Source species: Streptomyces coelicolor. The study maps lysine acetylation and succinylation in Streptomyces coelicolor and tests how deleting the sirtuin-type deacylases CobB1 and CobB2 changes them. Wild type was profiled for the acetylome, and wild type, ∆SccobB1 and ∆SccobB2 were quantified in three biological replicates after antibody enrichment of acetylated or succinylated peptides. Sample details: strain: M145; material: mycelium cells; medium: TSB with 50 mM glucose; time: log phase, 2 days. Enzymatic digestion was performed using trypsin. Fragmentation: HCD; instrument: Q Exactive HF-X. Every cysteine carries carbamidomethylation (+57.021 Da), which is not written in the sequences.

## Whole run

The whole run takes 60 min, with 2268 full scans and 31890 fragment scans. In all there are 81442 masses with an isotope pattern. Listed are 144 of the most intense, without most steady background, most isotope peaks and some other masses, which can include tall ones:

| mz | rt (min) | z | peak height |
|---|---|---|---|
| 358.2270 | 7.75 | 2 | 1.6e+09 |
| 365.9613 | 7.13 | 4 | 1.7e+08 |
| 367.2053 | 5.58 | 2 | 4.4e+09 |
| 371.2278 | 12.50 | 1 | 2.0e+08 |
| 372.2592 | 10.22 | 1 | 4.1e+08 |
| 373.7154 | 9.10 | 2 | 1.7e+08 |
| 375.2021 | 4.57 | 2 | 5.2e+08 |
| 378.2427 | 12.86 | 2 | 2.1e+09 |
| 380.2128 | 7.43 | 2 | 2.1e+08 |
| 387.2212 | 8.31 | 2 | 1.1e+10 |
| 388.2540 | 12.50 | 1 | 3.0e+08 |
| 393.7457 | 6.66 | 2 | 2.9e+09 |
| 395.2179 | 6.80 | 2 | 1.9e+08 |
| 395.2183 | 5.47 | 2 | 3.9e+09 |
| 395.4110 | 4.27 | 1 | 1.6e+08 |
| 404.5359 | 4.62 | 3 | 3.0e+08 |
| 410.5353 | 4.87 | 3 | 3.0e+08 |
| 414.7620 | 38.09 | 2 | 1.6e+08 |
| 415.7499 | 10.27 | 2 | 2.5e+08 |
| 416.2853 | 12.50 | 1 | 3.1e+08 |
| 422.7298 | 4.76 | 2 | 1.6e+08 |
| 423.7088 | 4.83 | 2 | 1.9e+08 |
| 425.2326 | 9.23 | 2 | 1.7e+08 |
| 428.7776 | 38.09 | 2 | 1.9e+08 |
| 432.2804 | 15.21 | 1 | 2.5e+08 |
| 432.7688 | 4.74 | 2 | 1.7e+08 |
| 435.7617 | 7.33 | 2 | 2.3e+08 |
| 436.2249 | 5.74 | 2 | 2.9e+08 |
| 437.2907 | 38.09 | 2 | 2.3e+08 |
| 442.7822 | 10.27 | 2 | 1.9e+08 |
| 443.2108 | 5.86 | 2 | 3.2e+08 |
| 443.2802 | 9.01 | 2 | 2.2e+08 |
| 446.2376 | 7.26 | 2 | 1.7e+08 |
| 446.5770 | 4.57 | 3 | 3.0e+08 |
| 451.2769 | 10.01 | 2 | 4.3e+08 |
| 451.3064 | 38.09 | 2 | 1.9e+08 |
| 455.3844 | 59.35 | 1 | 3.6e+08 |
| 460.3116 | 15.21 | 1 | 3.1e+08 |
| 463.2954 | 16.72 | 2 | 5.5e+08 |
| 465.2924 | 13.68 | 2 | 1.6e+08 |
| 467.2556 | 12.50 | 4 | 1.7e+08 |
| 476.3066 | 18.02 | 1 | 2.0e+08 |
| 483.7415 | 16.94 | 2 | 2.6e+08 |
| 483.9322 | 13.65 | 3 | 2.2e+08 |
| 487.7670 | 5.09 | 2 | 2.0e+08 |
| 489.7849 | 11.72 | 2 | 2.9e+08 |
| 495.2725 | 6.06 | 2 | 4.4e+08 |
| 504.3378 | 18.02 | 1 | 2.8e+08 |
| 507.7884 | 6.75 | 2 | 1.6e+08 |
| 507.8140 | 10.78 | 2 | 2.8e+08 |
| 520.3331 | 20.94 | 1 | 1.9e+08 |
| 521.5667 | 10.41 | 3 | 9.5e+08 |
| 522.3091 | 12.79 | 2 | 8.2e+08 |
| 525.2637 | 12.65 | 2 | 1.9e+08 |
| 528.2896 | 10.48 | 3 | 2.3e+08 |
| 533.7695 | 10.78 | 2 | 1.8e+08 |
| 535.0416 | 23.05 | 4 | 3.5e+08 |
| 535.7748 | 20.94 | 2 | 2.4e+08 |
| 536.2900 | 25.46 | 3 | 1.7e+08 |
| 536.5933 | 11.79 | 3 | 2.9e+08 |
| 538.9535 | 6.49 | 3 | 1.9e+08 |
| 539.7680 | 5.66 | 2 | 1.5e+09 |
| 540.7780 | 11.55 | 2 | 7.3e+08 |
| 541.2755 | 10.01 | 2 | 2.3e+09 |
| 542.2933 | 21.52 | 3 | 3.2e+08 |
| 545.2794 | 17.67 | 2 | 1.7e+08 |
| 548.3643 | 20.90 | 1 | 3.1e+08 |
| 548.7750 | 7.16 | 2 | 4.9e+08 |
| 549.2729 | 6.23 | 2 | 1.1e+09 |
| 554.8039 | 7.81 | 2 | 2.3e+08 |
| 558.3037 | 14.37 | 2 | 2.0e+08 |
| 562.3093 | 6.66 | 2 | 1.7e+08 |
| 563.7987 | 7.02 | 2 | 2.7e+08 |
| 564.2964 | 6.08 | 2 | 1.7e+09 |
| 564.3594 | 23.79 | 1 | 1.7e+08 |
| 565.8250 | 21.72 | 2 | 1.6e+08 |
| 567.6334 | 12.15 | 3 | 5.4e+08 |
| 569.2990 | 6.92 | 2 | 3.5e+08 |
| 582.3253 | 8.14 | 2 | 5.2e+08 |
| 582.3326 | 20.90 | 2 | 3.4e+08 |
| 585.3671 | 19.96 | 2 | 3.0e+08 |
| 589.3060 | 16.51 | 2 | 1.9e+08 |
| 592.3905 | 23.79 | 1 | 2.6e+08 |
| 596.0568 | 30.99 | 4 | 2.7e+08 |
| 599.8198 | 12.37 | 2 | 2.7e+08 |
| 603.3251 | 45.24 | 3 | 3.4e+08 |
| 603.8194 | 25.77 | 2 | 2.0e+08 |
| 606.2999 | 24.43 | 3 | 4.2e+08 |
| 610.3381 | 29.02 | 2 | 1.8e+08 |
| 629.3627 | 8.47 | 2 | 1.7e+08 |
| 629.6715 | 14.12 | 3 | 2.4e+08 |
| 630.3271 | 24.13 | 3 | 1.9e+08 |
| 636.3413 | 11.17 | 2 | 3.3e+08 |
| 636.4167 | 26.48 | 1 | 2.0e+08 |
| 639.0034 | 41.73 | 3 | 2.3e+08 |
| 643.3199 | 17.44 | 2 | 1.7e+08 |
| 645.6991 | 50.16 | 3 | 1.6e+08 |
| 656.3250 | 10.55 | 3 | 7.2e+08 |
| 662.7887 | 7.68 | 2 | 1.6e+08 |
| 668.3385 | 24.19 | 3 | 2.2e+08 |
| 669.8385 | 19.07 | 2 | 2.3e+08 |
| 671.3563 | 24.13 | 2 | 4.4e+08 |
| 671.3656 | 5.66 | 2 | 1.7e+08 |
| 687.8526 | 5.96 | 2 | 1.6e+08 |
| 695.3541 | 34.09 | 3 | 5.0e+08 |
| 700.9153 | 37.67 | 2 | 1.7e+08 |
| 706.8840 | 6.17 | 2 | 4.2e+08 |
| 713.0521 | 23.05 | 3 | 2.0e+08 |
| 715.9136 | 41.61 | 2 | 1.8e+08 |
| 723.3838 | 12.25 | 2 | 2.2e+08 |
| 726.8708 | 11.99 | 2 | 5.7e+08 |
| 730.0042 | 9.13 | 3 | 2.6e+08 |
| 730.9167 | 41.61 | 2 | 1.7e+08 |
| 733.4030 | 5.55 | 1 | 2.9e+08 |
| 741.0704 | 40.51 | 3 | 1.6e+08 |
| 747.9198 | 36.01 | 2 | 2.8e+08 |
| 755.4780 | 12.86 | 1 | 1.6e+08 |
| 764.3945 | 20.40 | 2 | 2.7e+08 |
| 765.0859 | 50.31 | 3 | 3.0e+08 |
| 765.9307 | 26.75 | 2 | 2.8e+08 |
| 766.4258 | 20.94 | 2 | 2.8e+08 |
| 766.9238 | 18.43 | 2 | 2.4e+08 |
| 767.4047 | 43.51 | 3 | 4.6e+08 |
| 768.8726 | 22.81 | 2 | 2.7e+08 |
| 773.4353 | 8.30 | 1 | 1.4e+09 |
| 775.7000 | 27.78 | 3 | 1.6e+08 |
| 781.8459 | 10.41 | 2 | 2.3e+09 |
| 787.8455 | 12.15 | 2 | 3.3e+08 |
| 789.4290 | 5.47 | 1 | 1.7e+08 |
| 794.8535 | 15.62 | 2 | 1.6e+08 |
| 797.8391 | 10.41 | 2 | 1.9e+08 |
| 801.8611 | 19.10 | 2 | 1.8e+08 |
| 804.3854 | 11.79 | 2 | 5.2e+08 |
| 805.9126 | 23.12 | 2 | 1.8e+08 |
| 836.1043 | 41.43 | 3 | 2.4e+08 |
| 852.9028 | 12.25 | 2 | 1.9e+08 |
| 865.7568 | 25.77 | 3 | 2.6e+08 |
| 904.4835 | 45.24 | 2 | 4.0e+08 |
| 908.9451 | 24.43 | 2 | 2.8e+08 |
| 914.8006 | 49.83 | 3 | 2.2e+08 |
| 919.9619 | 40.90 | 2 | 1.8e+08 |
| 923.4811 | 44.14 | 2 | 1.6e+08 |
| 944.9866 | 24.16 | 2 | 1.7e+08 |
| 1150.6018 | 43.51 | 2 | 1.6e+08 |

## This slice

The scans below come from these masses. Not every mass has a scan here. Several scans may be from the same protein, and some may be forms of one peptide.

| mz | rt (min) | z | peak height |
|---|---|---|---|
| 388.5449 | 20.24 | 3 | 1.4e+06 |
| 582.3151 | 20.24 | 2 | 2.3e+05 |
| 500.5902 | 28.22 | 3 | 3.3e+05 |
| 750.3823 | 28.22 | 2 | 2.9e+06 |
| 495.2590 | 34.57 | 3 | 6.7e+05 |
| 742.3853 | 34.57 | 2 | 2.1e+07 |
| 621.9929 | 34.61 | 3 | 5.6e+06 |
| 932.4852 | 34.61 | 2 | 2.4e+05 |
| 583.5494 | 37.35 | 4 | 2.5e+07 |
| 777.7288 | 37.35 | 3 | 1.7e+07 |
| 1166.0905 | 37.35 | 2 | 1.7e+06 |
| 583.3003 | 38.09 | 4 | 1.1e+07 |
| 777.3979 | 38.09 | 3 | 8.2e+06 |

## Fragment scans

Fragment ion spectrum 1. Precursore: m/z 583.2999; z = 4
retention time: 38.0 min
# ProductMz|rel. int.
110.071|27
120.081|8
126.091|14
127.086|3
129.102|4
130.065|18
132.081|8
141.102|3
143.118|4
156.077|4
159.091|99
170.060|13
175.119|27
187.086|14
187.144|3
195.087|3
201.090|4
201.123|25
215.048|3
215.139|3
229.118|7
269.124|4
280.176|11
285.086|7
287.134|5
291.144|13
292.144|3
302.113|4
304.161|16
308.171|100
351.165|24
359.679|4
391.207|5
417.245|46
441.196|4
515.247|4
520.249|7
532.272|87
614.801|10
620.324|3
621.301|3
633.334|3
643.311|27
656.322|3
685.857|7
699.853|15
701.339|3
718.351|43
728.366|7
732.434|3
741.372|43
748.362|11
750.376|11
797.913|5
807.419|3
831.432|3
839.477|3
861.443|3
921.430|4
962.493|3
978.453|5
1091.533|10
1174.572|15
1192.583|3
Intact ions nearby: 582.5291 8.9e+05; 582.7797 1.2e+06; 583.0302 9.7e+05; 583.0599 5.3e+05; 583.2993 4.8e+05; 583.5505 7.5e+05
Best match: K[Acetyl]HPDLDITEHGLTLWDLER
ID confidence: very strong
From: Multifunctional 2-oxoglutarate metabolism enzyme (SCO5281, Q9FBR4)
Assignments: imm(H) 110.071, imm(K(ac)-NH3) 126.091, a1 143.118, imm(W) 159.091, y1 175.119, int. IT-CO 187.144, int. HG 195.087, int. DL-CO 201.123, int. IT 215.139, int. DL 229.118, a2 280.176, y2-NH3 287.134, b2-NH3 291.144, int. WD 302.113, y2 304.161, b2 308.171, y5-NH3 2+ 351.165, y5 2+ 359.679, y3 417.245, int. PDLD 441.196, y4-NH3 515.247, b4 520.249, y4 532.272, b10 2+ 614.801, y10 2+ 620.324, b5 633.334, b11 2+ 643.311, b12 2+ 699.853, y5 718.351, b13-H2O 2+ 741.372, b6 748.362, b13 2+ 750.376, b14-H2O 2+ 797.913, y6 831.432, b7 861.443, b8 962.493, b9 1091.533

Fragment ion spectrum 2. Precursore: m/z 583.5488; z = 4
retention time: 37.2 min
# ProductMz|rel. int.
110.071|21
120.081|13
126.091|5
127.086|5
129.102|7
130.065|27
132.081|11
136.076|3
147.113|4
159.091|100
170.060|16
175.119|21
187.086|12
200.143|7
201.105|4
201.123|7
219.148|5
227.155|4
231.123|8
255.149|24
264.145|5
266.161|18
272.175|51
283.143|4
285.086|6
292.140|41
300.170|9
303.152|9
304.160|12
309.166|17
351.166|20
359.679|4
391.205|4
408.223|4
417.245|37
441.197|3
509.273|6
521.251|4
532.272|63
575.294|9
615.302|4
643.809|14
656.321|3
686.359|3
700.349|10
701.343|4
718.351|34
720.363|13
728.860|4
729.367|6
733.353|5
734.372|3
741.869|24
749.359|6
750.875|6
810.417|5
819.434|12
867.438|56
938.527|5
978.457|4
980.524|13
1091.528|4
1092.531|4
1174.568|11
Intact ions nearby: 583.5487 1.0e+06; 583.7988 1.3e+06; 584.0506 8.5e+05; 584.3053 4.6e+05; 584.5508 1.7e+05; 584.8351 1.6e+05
Relative to scan 1, the neutral mass is about 1.00 Da heavier. The peaks in common include scan 1's y1, y2, y3, y4, y5 and y5 2+. Shifted by that mass, divided by the ion's charge: that scan's b2 to 309.166, b4 to 521.251, b6 to 749.359, b9 to 1092.531, b10 2+ to 615.302.
Best match: K[Carbamyl]HPDLDITEHGLTLWDLER
ID confidence: moderate
Competing matches: [Carbamyl]-KHPDLDITEHGLTLWDLER [very weak]
From: Multifunctional 2-oxoglutarate metabolism enzyme (SCO5281, Q9FBR4)
Assignments under the best match: imm(H) 110.071, b3 3+ 136.076, imm(W) 159.091, y1 175.119, int. LW-CO 272.175, b2-NH3 292.140, int. LW 300.170, y2 304.160, b2 309.166, y5-NH3 2+ 351.166, y5 2+ 359.679, y3 417.245, int. PDLD 441.197, b4 521.251, y4 532.272, b10 2+ 615.302, b11 2+ 643.809, b12 2+ 700.349, y5 718.351, b13-H2O 2+ 741.869, b6 749.359, b13 2+ 750.875, b9 1092.531

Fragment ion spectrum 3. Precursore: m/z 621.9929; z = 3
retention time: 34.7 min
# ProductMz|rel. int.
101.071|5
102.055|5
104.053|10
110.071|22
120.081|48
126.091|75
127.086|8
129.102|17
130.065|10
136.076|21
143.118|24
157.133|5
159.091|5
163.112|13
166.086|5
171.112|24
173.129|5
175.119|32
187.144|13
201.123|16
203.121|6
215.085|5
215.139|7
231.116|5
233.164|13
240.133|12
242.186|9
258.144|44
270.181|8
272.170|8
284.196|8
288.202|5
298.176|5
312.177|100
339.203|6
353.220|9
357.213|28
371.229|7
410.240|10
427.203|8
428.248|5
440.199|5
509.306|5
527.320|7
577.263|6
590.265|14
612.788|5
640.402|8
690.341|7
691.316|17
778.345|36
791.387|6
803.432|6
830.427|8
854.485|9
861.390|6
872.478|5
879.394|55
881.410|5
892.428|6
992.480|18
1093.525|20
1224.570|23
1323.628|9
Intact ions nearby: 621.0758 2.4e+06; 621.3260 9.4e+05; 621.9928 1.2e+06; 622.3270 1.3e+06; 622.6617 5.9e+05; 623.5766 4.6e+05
Best match: LGISK[Acetyl]VMTLTSTYDHR
ID confidence: very strong
From: Multifunctional 2-oxoglutarate metabolism enzyme (SCO5281, Q9FBR4)
Assignments: imm(M) 104.053, imm(H) 110.071, imm(K(ac)-NH3) 126.091, imm(Y) 136.076, a2 143.118, b2 171.112, int. IS-CO 173.129, y1 175.119, int. TL-CO 187.144, int. IS 201.123, int. VM-CO 203.121, int. TL 215.139, int. VM 231.116, int. SK[Acetyl]-H2O 240.133, int. K[Acetyl]V-CO 242.186, int. SK[Acetyl] 258.144, int. K[Acetyl]V 270.181, b3 284.196, y2 312.177, int. SK[Acetyl]V-H2O 339.203, b4-H2O 353.220, int. SK[Acetyl]V 357.213, b4 371.229, y3 427.203, int. GISK[Acetyl] 428.248, y7 2+ 440.199, y4 590.265, y10 2+ 612.788, b6 640.402, y5 691.316, y6 778.345, b8-H2O 854.485, y7-H2O 861.390, b8 872.478, y7 879.394, y8 992.480, y9 1093.525, y10 1224.570, y11 1323.628

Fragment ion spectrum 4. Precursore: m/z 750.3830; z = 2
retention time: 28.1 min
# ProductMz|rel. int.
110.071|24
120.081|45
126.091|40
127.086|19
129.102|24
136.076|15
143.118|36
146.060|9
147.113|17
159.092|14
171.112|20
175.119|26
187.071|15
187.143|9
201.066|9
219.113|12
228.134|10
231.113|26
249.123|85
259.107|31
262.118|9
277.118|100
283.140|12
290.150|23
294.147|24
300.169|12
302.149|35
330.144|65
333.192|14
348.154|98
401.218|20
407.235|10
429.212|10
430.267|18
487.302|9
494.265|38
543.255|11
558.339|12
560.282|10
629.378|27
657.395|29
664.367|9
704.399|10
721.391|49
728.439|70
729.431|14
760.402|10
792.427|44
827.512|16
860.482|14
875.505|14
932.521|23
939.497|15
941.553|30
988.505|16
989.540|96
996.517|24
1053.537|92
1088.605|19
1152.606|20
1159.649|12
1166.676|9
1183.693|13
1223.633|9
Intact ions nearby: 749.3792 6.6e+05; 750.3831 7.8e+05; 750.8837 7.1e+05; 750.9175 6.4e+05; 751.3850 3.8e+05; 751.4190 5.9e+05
Best match: EFAVGGFAGK[Acetyl]SLM[Oxidation]K
ID confidence: very strong
From: Multifunctional 2-oxoglutarate metabolism enzyme (SCO5281, Q9FBR4)
Assignments: imm(F) 120.081, imm(K(ac)-NH3) 126.091, y1-H2O 129.102, imm(K(ac)) 143.118, y1 147.113, int. AV 171.112, int. FA 219.113, int. GK[Acetyl] 228.134, a2 249.123, b2-H2O 259.107, int. GGF 262.118, b2 277.118, y2 294.147, b3-H2O 330.144, b3 348.154, y3 407.235, b4-H2O 429.212, y4-CH4SO 430.267, y4 494.265, b6-H2O 543.255, y6-CH4SO 657.395, y5 664.367, y6 721.391, y7 792.427, y9-CH4SO 932.521, y8 939.497, y10-CH4SO 989.540, y9 996.517, y10 1053.537, y11-CH4SO 1088.605, y11 1152.606, y12-CH4SO 1159.649, y12 1223.633

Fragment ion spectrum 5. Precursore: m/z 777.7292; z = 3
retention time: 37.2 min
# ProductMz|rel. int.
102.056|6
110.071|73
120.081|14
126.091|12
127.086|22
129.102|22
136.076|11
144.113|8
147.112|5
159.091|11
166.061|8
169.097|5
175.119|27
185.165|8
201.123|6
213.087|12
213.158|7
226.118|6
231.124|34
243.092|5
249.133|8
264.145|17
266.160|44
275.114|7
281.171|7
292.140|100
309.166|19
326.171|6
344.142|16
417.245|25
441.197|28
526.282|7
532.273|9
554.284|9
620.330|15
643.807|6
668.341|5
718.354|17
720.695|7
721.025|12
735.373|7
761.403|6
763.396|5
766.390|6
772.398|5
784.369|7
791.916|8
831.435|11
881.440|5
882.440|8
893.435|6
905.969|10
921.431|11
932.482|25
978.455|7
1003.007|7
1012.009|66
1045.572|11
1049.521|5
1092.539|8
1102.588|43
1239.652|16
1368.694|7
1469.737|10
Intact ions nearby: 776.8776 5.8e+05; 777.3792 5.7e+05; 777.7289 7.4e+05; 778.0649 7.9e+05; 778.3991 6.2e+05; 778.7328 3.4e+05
Relative to scan 1, the neutral mass is about 1.00 Da heavier. Recurring here: that scan's y1, y3, y4, y5, y6 and y10 2+. Moved by the same mass, divided by the ion's charge: that scan's b2 to 309.166, b9 to 1092.539, b11 2+ to 643.807.
Best match: K[Carbamyl]HPDLDITEHGLTLWDLER
ID confidence: moderate
From: Multifunctional 2-oxoglutarate metabolism enzyme (SCO5281, Q9FBR4), if the peptide is right
Assignments: imm(E) 102.056, imm(H) 110.071, a1 144.113, imm(W) 159.091, y1 175.119, int. PD 213.087, a2 281.171, b2-NH3 292.140, b2 309.166, int. PDL 326.171, y3 417.245, int. PDLD 441.197, y4 532.273, int. PDLDI 554.284, y10 2+ 620.330, b11 2+ 643.807, y5 718.354, y18 3+ 720.695, y18 3+ iso1 721.025, y12 2+ 735.373, y13 2+ 791.916, y6 831.435, y15 2+ 905.969, y7 932.482, y17-H2O 2+ 1003.007, y17 2+ 1012.009, y8 1045.572, b9 1092.539, y9 1102.588, y10 1239.652, y11 1368.694, y12 1469.737

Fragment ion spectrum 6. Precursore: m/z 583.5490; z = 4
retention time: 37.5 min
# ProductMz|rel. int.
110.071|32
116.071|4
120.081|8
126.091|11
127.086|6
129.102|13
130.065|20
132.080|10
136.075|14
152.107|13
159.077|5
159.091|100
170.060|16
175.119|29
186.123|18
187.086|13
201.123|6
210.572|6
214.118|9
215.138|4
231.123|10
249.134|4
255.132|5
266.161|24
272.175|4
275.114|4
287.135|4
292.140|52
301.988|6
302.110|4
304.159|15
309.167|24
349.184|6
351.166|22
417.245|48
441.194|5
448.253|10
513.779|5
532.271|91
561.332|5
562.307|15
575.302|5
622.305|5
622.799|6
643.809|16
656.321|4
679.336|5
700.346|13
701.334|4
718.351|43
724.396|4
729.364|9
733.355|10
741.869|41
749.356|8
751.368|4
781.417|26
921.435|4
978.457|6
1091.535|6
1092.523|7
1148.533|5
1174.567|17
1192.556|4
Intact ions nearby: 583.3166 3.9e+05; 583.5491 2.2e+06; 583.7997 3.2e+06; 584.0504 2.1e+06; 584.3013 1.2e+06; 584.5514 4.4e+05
Best match: K[Carbamyl]HPDLDITEHGLTLWDLER
ID confidence: weak
Competing matches: [Carbamyl]-KHPDLDITEHGLTLWDLER [very weak]
From: Multifunctional 2-oxoglutarate metabolism enzyme (SCO5281, Q9FBR4), if the peptide is right
Assignments under the best match: imm(H) 110.071, imm(W) 159.091, y1 175.119, int. IT 215.138, y2-NH3 287.135, b2-NH3 292.140, y2 304.159, b2 309.167, y5-NH3 2+ 351.166, y3 417.245, int. PDLD 441.194, y4 532.271, b11 2+ 643.809, b12 2+ 700.346, y5 718.351, b13-H2O 2+ 741.869, b6 749.356, b9 1092.523

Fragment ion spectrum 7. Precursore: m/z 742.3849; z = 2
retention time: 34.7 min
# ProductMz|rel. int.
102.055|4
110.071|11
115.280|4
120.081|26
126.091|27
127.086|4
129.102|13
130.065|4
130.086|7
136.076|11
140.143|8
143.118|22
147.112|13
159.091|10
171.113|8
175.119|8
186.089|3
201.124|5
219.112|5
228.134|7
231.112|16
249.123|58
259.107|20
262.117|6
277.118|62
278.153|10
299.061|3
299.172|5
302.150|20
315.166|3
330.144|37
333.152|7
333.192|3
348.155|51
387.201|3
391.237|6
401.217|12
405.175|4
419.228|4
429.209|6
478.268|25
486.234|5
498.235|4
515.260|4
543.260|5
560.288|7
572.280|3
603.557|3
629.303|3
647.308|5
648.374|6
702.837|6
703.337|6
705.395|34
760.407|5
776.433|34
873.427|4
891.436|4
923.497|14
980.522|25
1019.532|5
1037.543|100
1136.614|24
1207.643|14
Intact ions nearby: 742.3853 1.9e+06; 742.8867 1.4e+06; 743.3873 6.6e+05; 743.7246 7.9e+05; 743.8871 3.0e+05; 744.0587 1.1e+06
Compared with scan 4, this peptide measures about 16.00 Da lighter. Shared peaks include that scan's b2, b3 and y1. Shifted by that mass: scan 4's y2 to 278.153, y3 to 391.237, y4 to 478.268, y5 to 648.374, y6 to 705.395.
Best match: EFAVGGFAGK[Acetyl]SLMK
ID confidence: very strong
From: Multifunctional 2-oxoglutarate metabolism enzyme (SCO5281, Q9FBR4)
Assignments: a1 102.055, imm(F) 120.081, imm(K(ac)-NH3) 126.091, y1-H2O 129.102, y1-NH3 130.086, imm(K(ac)) 143.118, y1 147.112, int. AV 171.113, int. SL 201.124, int. FA 219.112, int. GK[Acetyl] 228.134, a2 249.123, b2-H2O 259.107, int. GGF 262.117, b2 277.118, y2 278.153, int. AGK[Acetyl] 299.172, int. GK[Acetyl]S 315.166, b3-H2O 330.144, b3 348.155, y3 391.237, b4-H2O 429.209, y4 478.268, b5-H2O 486.234, b6-H2O 543.260, y5 648.374, y6 705.395, y7 776.433, y8 923.497, y9 980.522, y10-H2O 1019.532, y10 1037.543, y11 1136.614, y12 1207.643

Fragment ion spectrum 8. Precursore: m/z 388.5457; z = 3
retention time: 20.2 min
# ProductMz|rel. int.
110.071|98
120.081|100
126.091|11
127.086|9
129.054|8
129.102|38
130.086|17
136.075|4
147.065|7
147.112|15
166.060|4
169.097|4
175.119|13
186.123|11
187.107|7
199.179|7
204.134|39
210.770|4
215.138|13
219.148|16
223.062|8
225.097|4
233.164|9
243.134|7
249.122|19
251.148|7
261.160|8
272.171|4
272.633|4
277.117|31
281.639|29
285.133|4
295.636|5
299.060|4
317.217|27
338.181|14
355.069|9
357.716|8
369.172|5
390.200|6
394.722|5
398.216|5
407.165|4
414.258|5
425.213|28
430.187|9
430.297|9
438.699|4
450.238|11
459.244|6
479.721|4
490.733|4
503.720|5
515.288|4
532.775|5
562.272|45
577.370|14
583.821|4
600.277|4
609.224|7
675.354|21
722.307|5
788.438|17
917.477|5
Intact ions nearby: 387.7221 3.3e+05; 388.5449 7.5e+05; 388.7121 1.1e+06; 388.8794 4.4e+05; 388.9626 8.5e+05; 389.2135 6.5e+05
Best match: VFELIHSYR
ID confidence: very strong
From: Multifunctional 2-oxoglutarate metabolism enzyme (SCO5281, Q9FBR4)
Assignments: imm(H) 110.071, imm(F) 120.081, imm(Y) 136.075, y1 175.119, int. EL-CO 215.138, a2 219.148, int. HS 225.097, int. EL 243.134, int. FE-CO 249.122, int. IH 251.148, y4-H2O 2+ 272.633, int. FE 277.117, y4 2+ 281.639, y2 338.181, int. FEL 390.200, y6 2+ 394.722, y3 425.213, y7-H2O 2+ 450.238, y7 2+ 459.244, y8 2+ 532.775, y4 562.272, y5 675.354, y6 788.438, y7 917.477

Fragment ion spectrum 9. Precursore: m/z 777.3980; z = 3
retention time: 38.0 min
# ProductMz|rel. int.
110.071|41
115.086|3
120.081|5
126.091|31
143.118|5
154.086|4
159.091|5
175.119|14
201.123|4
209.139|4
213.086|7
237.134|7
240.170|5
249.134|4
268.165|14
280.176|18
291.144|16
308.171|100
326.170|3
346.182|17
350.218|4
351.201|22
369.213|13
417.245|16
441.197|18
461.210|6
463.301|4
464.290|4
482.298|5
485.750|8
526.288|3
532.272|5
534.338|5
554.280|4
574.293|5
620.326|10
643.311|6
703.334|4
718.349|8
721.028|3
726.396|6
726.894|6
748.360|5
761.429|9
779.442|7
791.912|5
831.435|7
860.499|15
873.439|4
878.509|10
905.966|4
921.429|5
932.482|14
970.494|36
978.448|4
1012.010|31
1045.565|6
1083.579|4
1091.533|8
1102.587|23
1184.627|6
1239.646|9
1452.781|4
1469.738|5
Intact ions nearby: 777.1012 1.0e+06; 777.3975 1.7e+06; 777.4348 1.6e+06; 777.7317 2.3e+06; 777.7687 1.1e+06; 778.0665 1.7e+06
Same neutral mass as scan 1, at another charge and at about the same time. Recurring here: that scan's b9, b11 2+, y1, y3, y4, y5, y6 and y10 2+.
Best match: K[Acetyl]HPDLDITEHGLTLWDLER
ID confidence: very strong
From: Multifunctional 2-oxoglutarate metabolism enzyme (SCO5281, Q9FBR4)
Assignments: imm(H) 110.071, imm(K(ac)-NH3) 126.091, a1 143.118, imm(W) 159.091, y1 175.119, int. PD 213.086, a2 280.176, b2-NH3 291.144, b2 308.171, int. PDL 326.170, y3 417.245, int. PDLD 441.197, y4 532.272, int. PDLDI 554.280, y10 2+ 620.326, b11 2+ 643.311, y5 718.349, b6 748.360, y13 2+ 791.912, y6 831.435, y15 2+ 905.966, y7 932.482, y17 2+ 1012.010, y8 1045.565, b9 1091.533, y9 1102.587, y10 1239.646, y12 1469.738

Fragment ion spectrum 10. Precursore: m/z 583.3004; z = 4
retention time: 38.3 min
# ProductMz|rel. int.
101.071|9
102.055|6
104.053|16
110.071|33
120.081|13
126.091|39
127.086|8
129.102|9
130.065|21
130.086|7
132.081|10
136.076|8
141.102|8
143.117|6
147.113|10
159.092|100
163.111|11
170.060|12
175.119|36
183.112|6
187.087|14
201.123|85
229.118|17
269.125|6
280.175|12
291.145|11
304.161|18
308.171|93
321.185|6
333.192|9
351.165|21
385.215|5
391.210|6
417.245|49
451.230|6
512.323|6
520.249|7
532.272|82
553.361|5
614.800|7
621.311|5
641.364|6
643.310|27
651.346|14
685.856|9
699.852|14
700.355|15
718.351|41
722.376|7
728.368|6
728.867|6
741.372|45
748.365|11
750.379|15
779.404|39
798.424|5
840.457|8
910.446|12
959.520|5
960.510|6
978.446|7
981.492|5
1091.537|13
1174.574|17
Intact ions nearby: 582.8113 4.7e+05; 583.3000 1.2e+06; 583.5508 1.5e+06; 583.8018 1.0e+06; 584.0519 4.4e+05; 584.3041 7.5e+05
The same neutral mass as scan 9, at another charge and at about the same time. Recurring here: scan 9's b2, b6, b9, b11 2+, y1, y3, y4 and y5.
Best match: K[Acetyl]HPDLDITEHGLTLWDLER
ID confidence: very strong
From: Multifunctional 2-oxoglutarate metabolism enzyme (SCO5281, Q9FBR4)
Assignments: imm(E) 102.055, imm(H) 110.071, imm(K(ac)-NH3) 126.091, a1 143.117, imm(W) 159.092, y1 175.119, int. DL-CO 201.123, int. DL 229.118, a2 280.175, b2-NH3 291.145, y2 304.161, b2 308.171, y5-NH3 2+ 351.165, y3 417.245, b4 520.249, y4 532.272, b10 2+ 614.800, b11 2+ 643.310, b12 2+ 699.852, b12 2+ iso1 700.355, y5 718.351, b13-H2O 2+ 741.372, b6 748.365, b13 2+ 750.379, b9 1091.537

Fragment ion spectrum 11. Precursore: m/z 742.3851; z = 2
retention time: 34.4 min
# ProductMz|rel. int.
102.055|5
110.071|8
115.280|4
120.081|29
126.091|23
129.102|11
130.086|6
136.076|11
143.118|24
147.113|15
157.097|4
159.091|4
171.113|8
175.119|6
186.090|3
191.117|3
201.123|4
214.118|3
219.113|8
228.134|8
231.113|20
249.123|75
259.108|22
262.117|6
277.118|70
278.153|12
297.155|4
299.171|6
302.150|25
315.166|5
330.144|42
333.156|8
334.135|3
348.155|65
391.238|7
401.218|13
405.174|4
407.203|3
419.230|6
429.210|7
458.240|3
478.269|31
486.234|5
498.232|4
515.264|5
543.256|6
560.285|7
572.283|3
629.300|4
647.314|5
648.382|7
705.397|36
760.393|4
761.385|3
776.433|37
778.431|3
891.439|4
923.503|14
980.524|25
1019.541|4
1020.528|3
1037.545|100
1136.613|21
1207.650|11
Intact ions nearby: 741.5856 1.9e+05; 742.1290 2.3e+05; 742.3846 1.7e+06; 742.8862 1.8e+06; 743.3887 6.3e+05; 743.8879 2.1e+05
The same precursor as scan 7 and at about the same time. The peaks in common include that scan's y4, y6, y7, y8, y9, y10, y11 and y12.
Best match: EFAVGGFAGK[Acetyl]SLMK
ID confidence: very strong
From: Multifunctional 2-oxoglutarate metabolism enzyme (SCO5281, Q9FBR4)
Assignments: a1 102.055, imm(F) 120.081, imm(K(ac)-NH3) 126.091, y1-H2O 129.102, y1-NH3 130.086, imm(K(ac)) 143.118, y1 147.113, int. VG 157.097, int. AV 171.113, int. FA-CO 191.117, int. SL 201.123, int. VGG 214.118, int. FA 219.113, int. GK[Acetyl] 228.134, a2 249.123, b2-H2O 259.108, int. GGF 262.117, b2 277.118, y2 278.153, int. GK[Acetyl]S-H2O 297.155, int. AGK[Acetyl] 299.171, int. GK[Acetyl]S 315.166, b3-H2O 330.144, int. GGFA 333.156, b3 348.155, y3 391.238, b4-H2O 429.210, y4 478.269, b5-H2O 486.234, b6-H2O 543.256, y6 705.397, y7 776.433, y8 923.503, y9 980.524, y10-H2O 1019.541, y10 1037.545, y11 1136.613, y12 1207.650

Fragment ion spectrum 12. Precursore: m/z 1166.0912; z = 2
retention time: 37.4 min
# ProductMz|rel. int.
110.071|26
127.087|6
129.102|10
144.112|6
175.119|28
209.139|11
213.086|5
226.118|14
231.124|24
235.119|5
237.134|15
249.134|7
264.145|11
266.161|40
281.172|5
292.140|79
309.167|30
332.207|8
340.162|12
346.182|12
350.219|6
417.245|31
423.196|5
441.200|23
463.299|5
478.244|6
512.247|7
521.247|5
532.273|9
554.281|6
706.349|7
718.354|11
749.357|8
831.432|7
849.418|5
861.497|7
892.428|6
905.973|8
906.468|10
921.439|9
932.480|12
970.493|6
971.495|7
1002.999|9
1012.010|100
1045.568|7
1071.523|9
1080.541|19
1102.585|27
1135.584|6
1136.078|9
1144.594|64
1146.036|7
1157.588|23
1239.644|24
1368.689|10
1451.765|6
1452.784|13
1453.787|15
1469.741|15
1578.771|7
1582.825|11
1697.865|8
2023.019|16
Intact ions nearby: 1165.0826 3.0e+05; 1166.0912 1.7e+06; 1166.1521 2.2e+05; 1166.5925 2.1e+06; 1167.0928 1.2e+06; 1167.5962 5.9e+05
Compared with scan 10, the neutral mass is about 1.00 Da heavier. The peaks in common include scan 10's y1, y3, y4 and y5. Moved by the same mass: scan 10's b2 to 309.167, b4 to 521.247, b6 to 749.357.
Best match: K[Carbamyl]HPDLDITEHGLTLWDLER
ID confidence: strong
From: Multifunctional 2-oxoglutarate metabolism enzyme (SCO5281, Q9FBR4)
Assignments: imm(H) 110.071, a1 144.112, y1 175.119, int. PD 213.086, int. HP 235.119, a2 281.172, b2-NH3 292.140, b2 309.167, y3 417.245, int. PDLD 441.200, b4 521.247, y4 532.273, int. PDLDI 554.281, y5 718.354, b6 749.357, y6 831.432, y14 2+ 849.418, y15 2+ 905.973, y15 2+ iso1 906.468, y7 932.480, y17-H2O 2+ 1002.999, y17 2+ 1012.010, y8 1045.568, y18-H2O 2+ 1071.523, y18 2+ 1080.541, y9 1102.585, precursor-NH3 2+ 1157.588, y10 1239.644, y11 1368.689, y12 1469.741, y13 1582.825, y14 1697.865, y17 2023.019

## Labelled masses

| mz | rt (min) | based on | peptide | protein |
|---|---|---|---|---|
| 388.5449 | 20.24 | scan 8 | VFELIHSYR | Multifunctional 2-oxoglutarate metabolism enzyme (Q9FBR4) |
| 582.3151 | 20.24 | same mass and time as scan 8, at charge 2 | VFELIHSYR | Multifunctional 2-oxoglutarate metabolism enzyme (Q9FBR4) |
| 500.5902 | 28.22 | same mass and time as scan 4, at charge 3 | EFAVGGFAGK[Acetyl]SLM[Oxidation]K | Multifunctional 2-oxoglutarate metabolism enzyme (Q9FBR4) |
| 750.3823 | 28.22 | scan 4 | EFAVGGFAGK[Acetyl]SLM[Oxidation]K | Multifunctional 2-oxoglutarate metabolism enzyme (Q9FBR4) |
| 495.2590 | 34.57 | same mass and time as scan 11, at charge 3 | EFAVGGFAGK[Acetyl]SLMK | Multifunctional 2-oxoglutarate metabolism enzyme (Q9FBR4) |
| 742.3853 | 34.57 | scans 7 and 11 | EFAVGGFAGK[Acetyl]SLMK | Multifunctional 2-oxoglutarate metabolism enzyme (Q9FBR4) |
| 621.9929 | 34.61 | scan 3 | LGISK[Acetyl]VMTLTSTYDHR | Multifunctional 2-oxoglutarate metabolism enzyme (Q9FBR4) |
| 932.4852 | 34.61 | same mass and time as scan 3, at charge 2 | LGISK[Acetyl]VMTLTSTYDHR | Multifunctional 2-oxoglutarate metabolism enzyme (Q9FBR4) |
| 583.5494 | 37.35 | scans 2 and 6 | K[Carbamyl]HPDLDITEHGLTLWDLER (site uncertain) | Multifunctional 2-oxoglutarate metabolism enzyme (Q9FBR4) |
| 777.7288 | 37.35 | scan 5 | K[Carbamyl]HPDLDITEHGLTLWDLER (uncertain) | Multifunctional 2-oxoglutarate metabolism enzyme (Q9FBR4), if the peptide is right |
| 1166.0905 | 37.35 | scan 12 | K[Carbamyl]HPDLDITEHGLTLWDLER | Multifunctional 2-oxoglutarate metabolism enzyme (Q9FBR4) |
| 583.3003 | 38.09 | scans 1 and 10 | K[Acetyl]HPDLDITEHGLTLWDLER | Multifunctional 2-oxoglutarate metabolism enzyme (Q9FBR4) |
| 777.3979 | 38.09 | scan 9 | K[Acetyl]HPDLDITEHGLTLWDLER | Multifunctional 2-oxoglutarate metabolism enzyme (Q9FBR4) |

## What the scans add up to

- Scans 1, 2, 3, 4, 7, 8, 9, 10, 11 and 12: 4 peptides of Multifunctional 2-oxoglutarate metabolism enzyme (SCO5281, Q9FBR4). These scans cover residues 353-368, 427-435 and 453-485 of its 1272 residues. Scans 5 and 6 may belong here too.